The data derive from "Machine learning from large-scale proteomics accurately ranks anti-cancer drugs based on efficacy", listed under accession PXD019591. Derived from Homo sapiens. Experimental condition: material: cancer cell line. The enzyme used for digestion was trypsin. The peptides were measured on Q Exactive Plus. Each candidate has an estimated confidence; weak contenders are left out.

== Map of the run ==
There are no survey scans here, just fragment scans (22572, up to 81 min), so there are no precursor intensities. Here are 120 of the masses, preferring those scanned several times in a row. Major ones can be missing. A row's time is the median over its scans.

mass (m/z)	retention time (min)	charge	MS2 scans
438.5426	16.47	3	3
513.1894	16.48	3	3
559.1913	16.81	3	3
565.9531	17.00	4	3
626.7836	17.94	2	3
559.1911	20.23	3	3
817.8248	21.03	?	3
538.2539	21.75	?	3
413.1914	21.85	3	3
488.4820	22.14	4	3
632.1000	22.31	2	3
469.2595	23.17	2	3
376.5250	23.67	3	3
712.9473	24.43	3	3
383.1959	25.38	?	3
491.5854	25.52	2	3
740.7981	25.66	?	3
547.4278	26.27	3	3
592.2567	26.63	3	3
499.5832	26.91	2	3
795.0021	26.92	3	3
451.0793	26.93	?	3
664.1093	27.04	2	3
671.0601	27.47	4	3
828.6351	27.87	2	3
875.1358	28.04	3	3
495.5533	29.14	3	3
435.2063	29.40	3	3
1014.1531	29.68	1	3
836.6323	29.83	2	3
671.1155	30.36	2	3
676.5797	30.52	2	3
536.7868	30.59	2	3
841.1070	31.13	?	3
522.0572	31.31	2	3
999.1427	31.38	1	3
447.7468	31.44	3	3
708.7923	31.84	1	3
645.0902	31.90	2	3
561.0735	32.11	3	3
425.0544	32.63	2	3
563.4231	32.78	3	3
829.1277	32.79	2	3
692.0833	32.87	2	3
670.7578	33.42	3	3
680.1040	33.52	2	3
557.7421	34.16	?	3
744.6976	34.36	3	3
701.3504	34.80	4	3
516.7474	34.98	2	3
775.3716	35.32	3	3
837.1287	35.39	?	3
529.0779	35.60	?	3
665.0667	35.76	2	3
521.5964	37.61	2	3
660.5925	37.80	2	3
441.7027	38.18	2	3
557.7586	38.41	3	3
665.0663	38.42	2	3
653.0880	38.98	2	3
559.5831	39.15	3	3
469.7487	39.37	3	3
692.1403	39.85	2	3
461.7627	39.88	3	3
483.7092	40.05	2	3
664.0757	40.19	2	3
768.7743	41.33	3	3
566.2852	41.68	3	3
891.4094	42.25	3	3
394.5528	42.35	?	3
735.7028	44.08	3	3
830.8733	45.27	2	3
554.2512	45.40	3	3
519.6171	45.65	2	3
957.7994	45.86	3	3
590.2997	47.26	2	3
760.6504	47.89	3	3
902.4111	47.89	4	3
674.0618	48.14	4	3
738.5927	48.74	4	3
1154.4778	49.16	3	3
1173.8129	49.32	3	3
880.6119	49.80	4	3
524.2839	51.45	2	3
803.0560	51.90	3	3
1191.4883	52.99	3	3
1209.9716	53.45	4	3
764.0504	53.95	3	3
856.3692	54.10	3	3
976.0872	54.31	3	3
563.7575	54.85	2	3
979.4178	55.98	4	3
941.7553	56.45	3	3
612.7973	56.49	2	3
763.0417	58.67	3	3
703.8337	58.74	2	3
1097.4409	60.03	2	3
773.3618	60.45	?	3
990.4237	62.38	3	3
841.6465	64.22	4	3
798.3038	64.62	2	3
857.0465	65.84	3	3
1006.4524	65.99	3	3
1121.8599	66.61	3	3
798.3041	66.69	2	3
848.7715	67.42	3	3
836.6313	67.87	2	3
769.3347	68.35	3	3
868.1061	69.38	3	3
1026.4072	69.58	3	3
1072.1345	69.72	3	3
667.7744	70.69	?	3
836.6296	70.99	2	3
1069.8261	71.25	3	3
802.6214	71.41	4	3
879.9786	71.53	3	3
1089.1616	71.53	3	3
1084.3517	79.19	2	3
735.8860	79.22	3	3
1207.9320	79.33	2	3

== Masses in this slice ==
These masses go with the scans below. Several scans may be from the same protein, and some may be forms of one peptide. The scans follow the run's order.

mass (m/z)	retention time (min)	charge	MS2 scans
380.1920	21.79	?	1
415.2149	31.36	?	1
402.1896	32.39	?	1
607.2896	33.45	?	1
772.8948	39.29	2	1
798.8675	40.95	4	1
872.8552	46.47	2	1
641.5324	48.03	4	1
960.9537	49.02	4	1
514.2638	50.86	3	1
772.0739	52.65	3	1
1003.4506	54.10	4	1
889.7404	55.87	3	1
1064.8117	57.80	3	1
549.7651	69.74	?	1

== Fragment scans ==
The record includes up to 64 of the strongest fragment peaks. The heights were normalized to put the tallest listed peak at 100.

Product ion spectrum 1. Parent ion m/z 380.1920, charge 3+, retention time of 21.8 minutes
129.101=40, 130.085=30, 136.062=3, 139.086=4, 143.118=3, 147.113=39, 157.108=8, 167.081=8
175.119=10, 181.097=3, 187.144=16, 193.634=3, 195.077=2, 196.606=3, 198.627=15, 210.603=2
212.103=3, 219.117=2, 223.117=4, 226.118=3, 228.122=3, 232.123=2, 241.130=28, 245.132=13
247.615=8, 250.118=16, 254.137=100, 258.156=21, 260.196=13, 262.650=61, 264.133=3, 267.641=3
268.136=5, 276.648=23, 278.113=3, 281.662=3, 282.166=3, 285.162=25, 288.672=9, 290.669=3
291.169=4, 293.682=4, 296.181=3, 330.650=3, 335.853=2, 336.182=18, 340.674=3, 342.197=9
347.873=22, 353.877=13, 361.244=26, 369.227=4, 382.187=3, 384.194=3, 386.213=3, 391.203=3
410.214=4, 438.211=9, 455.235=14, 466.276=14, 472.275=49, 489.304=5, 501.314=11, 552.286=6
Fragment assignments: y1-18 at 129.101, y1-17 at 130.085, y1 at 147.113, b4-98(2+) at 228.122, b2-17 at 241.130, b2 at 258.156, y2 at 260.196, b5-98(2+) at 276.648, y5(2+) at 293.682, b6-98(2+) at 340.674, y3 at 361.244, b3 at 386.213, b7-98(2+) at 391.203, b4-98 at 455.235, y4-17 at 472.275, y4 at 489.304, b5-98 at 552.286
Best match: TRQS[Phospho]PQTLK [99%]
From: Serine/threonine-protein kinase VRK3 (VRK3, Q8IV63)

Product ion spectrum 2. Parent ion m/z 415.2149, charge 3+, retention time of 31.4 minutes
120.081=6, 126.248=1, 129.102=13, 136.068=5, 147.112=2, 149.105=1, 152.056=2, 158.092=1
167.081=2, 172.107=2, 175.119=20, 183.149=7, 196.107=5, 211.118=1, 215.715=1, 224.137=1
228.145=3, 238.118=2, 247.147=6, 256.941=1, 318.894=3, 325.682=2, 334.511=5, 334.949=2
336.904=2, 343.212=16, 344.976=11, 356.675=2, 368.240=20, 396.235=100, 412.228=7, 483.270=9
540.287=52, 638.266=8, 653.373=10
Fragment assignments: y1-17 at 158.092, y3(2+) at 172.107, y1 at 175.119, b2-17 at 211.118, b2 at 228.145, b5(2+) at 247.147, y3 at 343.212, a4 at 368.240, b4 at 396.235, y4-98 at 412.228, y5-98 at 483.270, y6-98 at 540.287, y6 at 638.266, y7-98 at 653.373
Best match: RAPAPLGAS[Phospho]PAR [99%]
From: Zinc finger protein ZXDC (ZXDC, Q2QGD7)

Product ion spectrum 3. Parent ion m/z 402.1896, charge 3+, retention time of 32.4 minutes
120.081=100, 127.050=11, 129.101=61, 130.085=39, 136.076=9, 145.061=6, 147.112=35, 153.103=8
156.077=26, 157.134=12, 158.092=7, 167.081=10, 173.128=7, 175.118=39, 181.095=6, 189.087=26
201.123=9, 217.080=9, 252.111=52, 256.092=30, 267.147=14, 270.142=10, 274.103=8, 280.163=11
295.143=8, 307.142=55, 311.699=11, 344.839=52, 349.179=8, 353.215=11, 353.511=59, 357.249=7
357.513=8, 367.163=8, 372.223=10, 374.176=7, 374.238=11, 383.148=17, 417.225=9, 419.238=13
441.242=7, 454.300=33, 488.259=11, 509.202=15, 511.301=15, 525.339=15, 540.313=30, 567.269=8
Fragment assignments: y1-18 at 129.101, y1-17 at 130.085, y1 at 147.112, b3 at 252.111, y3 at 372.223, b4 at 383.148, y4-98 at 441.242, y5-98 at 540.313, b6 at 567.269
Best match: GGHMIAVS[Phospho]PQK [99%]
From: YEATS domain-containing protein 2 (YEATS2, Q9ULM3)

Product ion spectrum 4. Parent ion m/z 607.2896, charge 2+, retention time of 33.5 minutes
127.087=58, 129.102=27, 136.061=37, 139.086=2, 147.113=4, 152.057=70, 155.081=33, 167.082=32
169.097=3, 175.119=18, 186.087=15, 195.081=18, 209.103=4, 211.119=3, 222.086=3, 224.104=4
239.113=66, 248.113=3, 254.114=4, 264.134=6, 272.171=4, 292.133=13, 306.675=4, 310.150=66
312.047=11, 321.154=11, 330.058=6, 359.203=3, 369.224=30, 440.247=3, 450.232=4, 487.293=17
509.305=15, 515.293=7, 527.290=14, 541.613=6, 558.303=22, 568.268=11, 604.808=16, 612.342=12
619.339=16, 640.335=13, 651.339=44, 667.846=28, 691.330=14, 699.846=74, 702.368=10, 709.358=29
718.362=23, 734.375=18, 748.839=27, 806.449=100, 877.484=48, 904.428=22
Fragment assignments: y1 at 175.119, a2 at 211.119, b2 at 239.113, y2 at 272.171, b3 at 310.150, y3 at 369.224, p-98(2+) at 558.303, y8-98 at 806.449, y9-98 at 877.484, y8 at 904.428
Best match: THAPS[Phospho]ALSPPR [50%]; else THAPSALS[Phospho]PPR [50%]
From: Trinucleotide repeat-containing gene 18 protein (TNRC18, O15417)

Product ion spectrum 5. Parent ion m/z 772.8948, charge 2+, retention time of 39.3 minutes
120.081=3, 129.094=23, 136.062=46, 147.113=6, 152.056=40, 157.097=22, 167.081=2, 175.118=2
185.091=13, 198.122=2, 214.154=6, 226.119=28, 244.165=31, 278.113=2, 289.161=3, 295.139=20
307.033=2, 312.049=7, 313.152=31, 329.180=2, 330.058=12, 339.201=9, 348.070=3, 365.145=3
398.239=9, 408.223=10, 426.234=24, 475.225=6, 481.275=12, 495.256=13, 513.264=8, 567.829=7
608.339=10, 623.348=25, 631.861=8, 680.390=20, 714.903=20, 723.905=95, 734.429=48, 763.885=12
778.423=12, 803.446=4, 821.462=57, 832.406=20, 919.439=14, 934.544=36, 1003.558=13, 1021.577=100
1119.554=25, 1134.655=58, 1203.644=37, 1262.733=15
Fragment assignments: y1 at 147.113, a2 at 157.097, b2-18 at 167.081, b2 at 185.091, int(PQ-28) at 198.122, int(PQ) at 226.119, y2 at 244.165, b3-18 at 295.139, b3 at 313.152, int(QLS) at 329.180, int(PQL) at 339.201, a4 at 398.239, b4-18 at 408.223, b4 at 426.234, y5-98 at 481.275, b5-18 at 495.256, b5 at 513.264, y11-98(2+) at 567.829, b6-18 at 608.339, y12-98(2+) at 631.861, y13-98(2+) at 680.390, p-98(2+) at 723.905, y7-98 at 734.429, p-18(2+) at 763.885, y8-98 at 821.462, y7 at 832.406, y8 at 919.439, y9-98 at 934.544, y10-98 at 1021.577, y10 at 1119.554, y11-98 at 1134.655, b12-98 at 1203.644
Best match: SPQLSLSPRPAS[Phospho]PK [99%]
From: Protein Wiz (WIZ, O95785)

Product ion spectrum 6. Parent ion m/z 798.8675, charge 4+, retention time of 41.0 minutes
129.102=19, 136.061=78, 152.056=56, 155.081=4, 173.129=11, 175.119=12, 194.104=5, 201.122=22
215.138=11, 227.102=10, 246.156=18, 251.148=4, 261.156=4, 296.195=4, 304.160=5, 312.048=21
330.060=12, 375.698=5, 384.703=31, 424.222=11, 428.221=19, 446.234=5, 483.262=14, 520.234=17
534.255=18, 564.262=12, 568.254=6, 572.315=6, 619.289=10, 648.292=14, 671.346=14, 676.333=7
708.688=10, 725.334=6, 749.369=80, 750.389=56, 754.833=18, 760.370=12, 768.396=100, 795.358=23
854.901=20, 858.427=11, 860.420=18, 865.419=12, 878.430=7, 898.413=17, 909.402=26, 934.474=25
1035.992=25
Fragment assignments: a2 at 173.129, y1 at 175.119, b2 at 201.122, y2 at 246.156, b3-18 at 296.195, y7-18(2+) at 375.698, y7(2+) at 384.703, y4-18 at 428.221, y4 at 446.234, y6 at 671.346, b15(2+) at 750.389, y14-98(2+) at 754.833, y7 at 768.396, y16-98(2+) at 854.901, y17-98(2+) at 898.413, y9-98 at 934.474
Best match: ISLTSLHSASSNTSLSGHRGS[Phospho]PS[Phospho]PPQAEAR [80%]
From: SH3KBP1-binding protein 1 (SHKBP1, Q8TBC3), if the peptide is right

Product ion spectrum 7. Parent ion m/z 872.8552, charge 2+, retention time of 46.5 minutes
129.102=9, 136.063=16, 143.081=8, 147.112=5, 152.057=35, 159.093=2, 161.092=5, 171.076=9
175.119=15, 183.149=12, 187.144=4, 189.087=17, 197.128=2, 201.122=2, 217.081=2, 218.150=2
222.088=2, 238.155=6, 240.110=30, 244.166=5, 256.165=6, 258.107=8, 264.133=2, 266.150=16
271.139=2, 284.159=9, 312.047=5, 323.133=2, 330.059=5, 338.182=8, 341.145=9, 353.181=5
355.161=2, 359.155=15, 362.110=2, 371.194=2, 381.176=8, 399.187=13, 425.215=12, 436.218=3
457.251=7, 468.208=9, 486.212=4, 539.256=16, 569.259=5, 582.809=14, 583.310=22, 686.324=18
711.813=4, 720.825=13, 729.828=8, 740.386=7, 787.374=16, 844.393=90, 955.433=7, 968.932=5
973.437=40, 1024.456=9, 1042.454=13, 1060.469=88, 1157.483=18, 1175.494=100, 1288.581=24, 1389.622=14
Fragment assignments: a2 at 161.092, b2-18 at 171.076, y1 at 175.119, b2 at 189.087, int(SE) at 217.081, b3-98 at 258.107, y2 at 338.182, b4-98 at 359.155, y3 at 425.215, y4 at 539.256, y5 at 686.324, y13-98(2+) at 729.828, y6 at 787.374, y7 at 844.393, y8-18 at 955.433, y8 at 973.437, y9-18 at 1042.454, y9 at 1060.469, y10-18 at 1157.483, y10 at 1175.494, y11 at 1288.581, y12 at 1389.622
Best match: TSS[Phospho]TLDSEGTFNSYR [90%]; else TSST[Phospho]LDSEGTFNSYR [5%]
From: TBC1 domain family member 5 (TBC1D5, Q92609)

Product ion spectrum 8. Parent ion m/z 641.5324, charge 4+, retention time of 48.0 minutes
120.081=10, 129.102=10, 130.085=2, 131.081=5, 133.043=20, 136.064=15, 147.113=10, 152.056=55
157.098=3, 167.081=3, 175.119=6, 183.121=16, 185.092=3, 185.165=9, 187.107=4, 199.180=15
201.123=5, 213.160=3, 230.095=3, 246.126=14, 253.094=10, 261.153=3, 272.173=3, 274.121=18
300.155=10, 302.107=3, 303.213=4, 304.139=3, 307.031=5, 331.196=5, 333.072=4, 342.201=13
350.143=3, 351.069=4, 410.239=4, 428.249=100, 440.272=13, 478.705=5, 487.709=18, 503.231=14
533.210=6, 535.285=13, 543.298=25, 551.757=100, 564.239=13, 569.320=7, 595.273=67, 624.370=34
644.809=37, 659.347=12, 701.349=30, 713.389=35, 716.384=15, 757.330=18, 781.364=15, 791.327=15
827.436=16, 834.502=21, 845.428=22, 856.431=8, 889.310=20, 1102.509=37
Fragment assignments: imm(F) at 120.081, y1-18 at 129.102, y1-17 at 130.085, a2 at 131.081, imm(C(cam)) at 133.043, y1 at 147.113, int(SP-28) at 157.098, int(SP-18) at 167.081, int(SP) at 185.092, int(LV-28) at 185.165, int(VS) at 187.107, int(LV) at 213.160, int(LC[Carbamidomethyl]-28) at 246.126, int(HD) at 253.094, int(LC[Carbamidomethyl]) at 274.121, y2 at 303.213, int(PHD) at 350.143, y3 at 440.272, y7(2+) at 503.231, y8(2+) at 551.757, int(PHDVD) at 564.239, y4 at 569.320, y9(2+) at 595.273, y10(2+) at 644.809, y11(2+) at 701.349, y5 at 716.384, y12(2+) at 781.364, b8-98 at 791.327, y6 at 845.428, b8 at 889.310, y8 at 1102.509
Best match: SAS[Phospho]PHDVDLC[Carbamidomethyl]LVSPC[Carbamidomethyl]EFEHRK [70%]; else S[Phospho]ASPHDVDLC[Carbamidomethyl]LVSPC[Carbamidomethyl]EFEHRK [30%]
From: Microtubule-associated protein 1S (MAP1S, Q66K74)

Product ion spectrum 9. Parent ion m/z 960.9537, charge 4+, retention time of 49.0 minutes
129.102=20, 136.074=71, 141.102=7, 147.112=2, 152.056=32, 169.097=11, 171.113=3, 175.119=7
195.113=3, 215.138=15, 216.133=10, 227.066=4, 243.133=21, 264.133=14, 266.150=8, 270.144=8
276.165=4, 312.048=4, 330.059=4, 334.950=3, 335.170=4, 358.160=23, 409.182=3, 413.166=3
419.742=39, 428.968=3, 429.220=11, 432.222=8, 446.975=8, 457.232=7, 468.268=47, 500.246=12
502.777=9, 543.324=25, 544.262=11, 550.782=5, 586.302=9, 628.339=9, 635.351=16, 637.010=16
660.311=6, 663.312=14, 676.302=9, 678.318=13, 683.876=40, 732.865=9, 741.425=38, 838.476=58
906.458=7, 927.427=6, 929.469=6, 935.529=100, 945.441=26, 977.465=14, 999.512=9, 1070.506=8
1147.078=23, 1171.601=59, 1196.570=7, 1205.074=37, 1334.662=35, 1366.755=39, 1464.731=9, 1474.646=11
Fragment assignments: imm(Y) at 136.074, int(PA-28) at 141.102, int(PA) at 169.097, int(GI) at 171.113, y1 at 175.119, int(PP) at 195.113, a2 at 215.138, int(SK) at 216.133, b2 at 243.133, int(PPA) at 266.150, int(PAT) at 270.144, y2 at 276.165, b3 at 358.160, int(PSSH) at 409.182, y8(2+) at 419.742, b4 at 457.232, y9(2+) at 468.268, int(PPAYA) at 500.246, y10-98(2+) at 502.777, y5 at 543.324, b5 at 544.262, b10(2+) at 550.782, b11(2+) at 586.302, y13-98(2+) at 635.351, int(PPAYAY) at 663.312, y14-98(2+) at 683.876, y14(2+) at 732.865, y7 at 741.425, y8 at 838.476, y9 at 935.529, y21-98(2+) at 1070.506, b11 at 1171.601, y24-98(2+) at 1205.074, b12 at 1334.662, y14-98 at 1366.755, y14 at 1464.731
Best match: LEDVSKPPAYAYPATPSSHPTS[Phospho]PPPAS[Phospho]PPPTPGITR [30%]; else LEDVSKPPAYAYPAT[Phospho]PSSHPTSPPPAS[Phospho]PPPTPGITR [20%]; else LEDVSKPPAYAYPATPSS[Phospho]HPTSPPPAS[Phospho]PPPTPGITR [20%]; else LEDVSKPPAYAYPATPS[Phospho]SHPTSPPPAS[Phospho]PPPTPGITR [20%]
From: Trinucleotide repeat-containing gene 18 protein (TNRC18, O15417)

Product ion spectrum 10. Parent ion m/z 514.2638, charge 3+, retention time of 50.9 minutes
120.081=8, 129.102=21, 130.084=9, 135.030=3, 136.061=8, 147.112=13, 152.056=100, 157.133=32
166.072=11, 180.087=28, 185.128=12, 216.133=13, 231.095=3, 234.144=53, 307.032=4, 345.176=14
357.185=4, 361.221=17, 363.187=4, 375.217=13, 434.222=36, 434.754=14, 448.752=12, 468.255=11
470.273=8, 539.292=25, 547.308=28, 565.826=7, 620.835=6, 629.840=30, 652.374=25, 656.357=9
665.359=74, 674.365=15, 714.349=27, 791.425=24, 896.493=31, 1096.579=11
Fragment assignments: imm(F) at 120.081, y1-18 at 129.102, y1-17 at 130.084, y1 at 147.112, a2 at 157.133, b2 at 185.128, y2-18 at 216.133, y2 at 234.144, y3-18 at 345.176, int(AER) at 357.185, y3 at 363.187, b7-98(2+) at 375.217, y4 at 434.222, b8-98(2+) at 448.752, b4 at 470.273, y5 at 547.308, y11-98(2+) at 629.840, b6-98 at 652.374, y12-98(2+) at 665.359, y12(2+) at 714.349, y7 at 791.425, b8-98 at 896.493
Best match: LAERLS[Phospho]PFLAESK [99%]
From: Trinucleotide repeat-containing gene 18 protein (TNRC18, O15417)

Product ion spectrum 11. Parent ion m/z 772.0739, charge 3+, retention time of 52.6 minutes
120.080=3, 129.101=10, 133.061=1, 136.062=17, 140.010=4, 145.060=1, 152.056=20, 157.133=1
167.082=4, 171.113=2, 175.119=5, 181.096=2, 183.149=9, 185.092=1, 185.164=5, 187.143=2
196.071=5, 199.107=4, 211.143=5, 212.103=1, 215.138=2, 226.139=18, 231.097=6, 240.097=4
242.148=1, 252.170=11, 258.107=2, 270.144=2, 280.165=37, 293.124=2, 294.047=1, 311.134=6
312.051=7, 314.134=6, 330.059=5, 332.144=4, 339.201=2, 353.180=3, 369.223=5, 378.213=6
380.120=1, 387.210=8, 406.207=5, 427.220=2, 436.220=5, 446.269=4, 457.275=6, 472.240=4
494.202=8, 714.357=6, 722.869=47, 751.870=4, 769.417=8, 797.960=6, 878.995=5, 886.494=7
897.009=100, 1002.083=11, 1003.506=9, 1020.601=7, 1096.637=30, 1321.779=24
Fragment assignments: b2 at 145.060, y1 at 175.119, int(PTA) at 270.144, b3-18 at 294.047, b4-98 at 311.134, y7(2+) at 387.210, y4 at 446.269, int(PTATT) at 472.240, y15(2+) at 797.960, y8 at 886.494, y17(2+) at 897.009, y19(2+) at 1002.083, y10 at 1096.637, y12 at 1321.779
Best match: GSS[Phospho]PLPTATTPKPLIPTEASIR [95%]
From: Protein misato homolog 1 (MSTO1, Q9BUK6)

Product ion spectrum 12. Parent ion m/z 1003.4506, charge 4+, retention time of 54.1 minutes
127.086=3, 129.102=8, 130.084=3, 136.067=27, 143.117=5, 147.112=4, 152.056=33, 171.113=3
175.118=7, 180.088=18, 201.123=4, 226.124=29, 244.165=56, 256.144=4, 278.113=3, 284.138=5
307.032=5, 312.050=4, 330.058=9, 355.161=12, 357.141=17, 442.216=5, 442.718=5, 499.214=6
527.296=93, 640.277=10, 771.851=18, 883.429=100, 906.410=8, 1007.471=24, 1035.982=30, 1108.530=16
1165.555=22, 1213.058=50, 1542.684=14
Fragment assignments: y1-18 at 129.102, y1-17 at 130.084, a2 at 143.117, y1 at 147.112, b2 at 171.113, int(LS) at 201.123, y2 at 244.165, int(PW-28) at 256.144, int(NY) at 278.113, int(PW) at 284.138, int(PQE) at 355.161, int(GSDP) at 357.141, y8(2+) at 442.216, y8(2+)+i at 442.718, b6-18 at 499.214, y4 at 527.296, y8 at 883.429, y19(2+) at 1007.471, y20(2+) at 1035.982, y10 at 1108.530, y11 at 1165.555, y23(2+) at 1213.058
Best match: GLSGSDPTLNYNSLS[Phospho]PQEGPPNHSTSQGPQPGSDPWPK [25%]; else GLSGS[Phospho]DPTLNYNSLSPQEGPPNHSTSQGPQPGSDPWPK [20%]; else GLS[Phospho]GSDPTLNYNSLSPQEGPPNHSTSQGPQPGSDPWPK [20%]; else GLSGSDPTLNYNS[Phospho]LSPQEGPPNHSTSQGPQPGSDPWPK [15%]
From: Phosphatidylinositol 4-phosphate 3-kinase C2 domain-containing subunit beta (PIK3C2B, O00750), if the peptide is right

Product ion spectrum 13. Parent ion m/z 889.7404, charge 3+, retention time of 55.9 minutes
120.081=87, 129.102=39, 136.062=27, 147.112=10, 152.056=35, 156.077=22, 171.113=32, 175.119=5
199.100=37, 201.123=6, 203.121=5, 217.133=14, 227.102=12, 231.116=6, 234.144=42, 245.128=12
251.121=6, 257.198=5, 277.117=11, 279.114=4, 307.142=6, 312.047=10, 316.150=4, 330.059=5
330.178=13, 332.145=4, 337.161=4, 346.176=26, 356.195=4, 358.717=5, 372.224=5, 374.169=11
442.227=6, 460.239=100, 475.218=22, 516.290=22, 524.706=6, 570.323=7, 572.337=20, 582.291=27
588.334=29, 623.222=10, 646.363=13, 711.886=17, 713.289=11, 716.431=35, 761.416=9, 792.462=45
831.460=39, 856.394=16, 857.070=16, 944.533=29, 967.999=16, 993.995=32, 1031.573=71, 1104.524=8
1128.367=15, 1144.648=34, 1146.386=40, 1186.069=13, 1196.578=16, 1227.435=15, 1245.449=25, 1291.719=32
Fragment assignments: imm(F) at 120.081, y1-18 at 129.102, y1 at 147.112, a2 at 171.113, int(LS) at 201.123, int(VM-28) at 203.121, int(PF-28) at 217.133, int(PE) at 227.102, int(VM) at 231.116, y2 at 234.144, int(PF) at 245.128, int(MF-28) at 251.121, int(KK) at 257.198, int(FE) at 277.117, int(MF) at 279.114, int(SEV) at 316.150, b3 at 346.176, y6(2+) at 358.717, int(DKK) at 372.224, int(PFE) at 374.169, y4-18 at 442.227, y4 at 460.239, b4 at 475.218, y9(2+) at 516.290, y5-18 at 570.323, y5 at 588.334, y11(2+) at 646.363, y12(2+) at 711.886, y6 at 716.431, y13(2+) at 761.416, y7 at 831.460, p-98(3+) at 857.070, y8 at 944.533, y17-98(2+) at 967.999, y9 at 1031.573, b9-18 at 1128.367, y10 at 1144.648, b9 at 1146.386, y20-98(2+) at 1186.069, b10-18 at 1227.435, b10 at 1245.449, y11 at 1291.719
Best match: TPFEC[Carbamidomethyl]S[Phospho]QSEVMFLSLDKKPESK [55%]; else TPFEC[Carbamidomethyl]SQS[Phospho]EVMFLSLDKKPESK [40%]
From: Interleukin-1 receptor-associated kinase 3 (IRAK3, Q9Y616)

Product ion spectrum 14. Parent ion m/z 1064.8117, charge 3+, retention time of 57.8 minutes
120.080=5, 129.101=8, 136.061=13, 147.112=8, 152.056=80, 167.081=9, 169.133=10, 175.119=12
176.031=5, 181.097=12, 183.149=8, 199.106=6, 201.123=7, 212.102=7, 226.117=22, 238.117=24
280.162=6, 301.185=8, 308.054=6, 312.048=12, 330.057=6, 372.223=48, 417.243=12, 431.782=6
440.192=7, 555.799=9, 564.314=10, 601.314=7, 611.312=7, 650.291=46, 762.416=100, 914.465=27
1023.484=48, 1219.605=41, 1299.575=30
Fragment assignments: imm(F) at 120.080, y1 at 175.119, b3-18 at 226.117, y3 at 417.243, y4 at 564.314, y10-18(2+) at 601.314, y6 at 762.416, y8 at 1023.484, y10 at 1219.605
Best match: VSGTLDT[Phospho]PEKTVDSQGPT[Phospho]PVC[Carbamidomethyl]TPTFLER [10%]; else VSGTLDT[Phospho]PEKTVDS[Phospho]QGPTPVC[Carbamidomethyl]TPTFLER [5%]; else VS[Phospho]GTLDT[Phospho]PEKTVDSQGPTPVC[Carbamidomethyl]TPTFLER [5%]; else VS[Phospho]GTLDTPEKTVDSQGPT[Phospho]PVC[Carbamidomethyl]TPTFLER [5%]
From: MKI67 FHA domain-interacting nucleolar phosphoprotein (NIFK, Q9BYG3), if the peptide is right

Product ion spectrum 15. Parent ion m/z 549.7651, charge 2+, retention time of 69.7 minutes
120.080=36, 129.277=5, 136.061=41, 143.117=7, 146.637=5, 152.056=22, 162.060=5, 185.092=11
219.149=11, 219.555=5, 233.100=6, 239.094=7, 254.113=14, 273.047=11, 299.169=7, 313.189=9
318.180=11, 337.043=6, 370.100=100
Fragment assignments: imm(F) at 120.080, a2 at 143.117, int(PS) at 185.092, y2 at 273.047, int(VQA) at 299.169, int(QAL) at 313.189, b3 at 318.180, y3 at 370.100
Best match: GLFVQALPSS[Phospho] [60%]; else GLFVQALPS[Phospho]S [30%]
From: MHC class II regulatory factor RFX1 (RFX1, P22670)

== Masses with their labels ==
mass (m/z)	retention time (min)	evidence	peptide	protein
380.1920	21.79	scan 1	TRQS[Phospho]PQTLK	VRK3
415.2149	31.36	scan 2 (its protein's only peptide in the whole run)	RAPAPLGAS[Phospho]PAR	ZXDC (rests on one peptide)
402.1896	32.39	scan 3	GGHMIAVS[Phospho]PQK	YEATS2
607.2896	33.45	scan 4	THAPS[Phospho]ALSPPR (site uncertain)	TNRC18
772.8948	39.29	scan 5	SPQLSLSPRPAS[Phospho]PK	WIZ
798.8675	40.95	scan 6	ISLTSLHSASSNTSLSGHRGS[Phospho]PS[Phospho]PPQAEAR (uncertain)	SHKBP1, if the peptide is right
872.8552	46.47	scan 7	TSS[Phospho]TLDSEGTFNSYR (site uncertain)	TBC1D5
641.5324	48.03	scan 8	SAS[Phospho]PHDVDLC[Carbamidomethyl]LVSPC[Carbamidomethyl]EFEHRK (site uncertain)	MAP1S
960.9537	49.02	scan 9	LEDVSKPPAYAYPATPSSHPTS[Phospho]PPPAS[Phospho]PPPTPGITR (site uncertain)	TNRC18
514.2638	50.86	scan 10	LAERLS[Phospho]PFLAESK	TNRC18
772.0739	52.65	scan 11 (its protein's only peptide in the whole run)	GSS[Phospho]PLPTATTPKPLIPTEASIR	MSTO1 (rests on one peptide)
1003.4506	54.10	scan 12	GLSGSDPTLNYNSLS[Phospho]PQEGPPNHSTSQGPQPGSDPWPK (only a guess)	PIK3C2B, if the peptide is right
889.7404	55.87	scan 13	TPFEC[Carbamidomethyl]S[Phospho]QSEVMFLSLDKKPESK (site uncertain)	IRAK3
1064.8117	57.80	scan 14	VSGTLDT[Phospho]PEKTVDSQGPT[Phospho]PVC[Carbamidomethyl]TPTFLER (only a guess)	NIFK, if the peptide is right
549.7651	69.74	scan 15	GLFVQALPSS[Phospho] (site uncertain)	RFX1

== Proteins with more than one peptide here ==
- Scans 4, 9 and 10: 3 peptides of Trinucleotide repeat-containing gene 18 protein (TNRC18, O15417). These scans cover residues 258-270, 1012-1047 and 1533-1543 of its 2968 residues.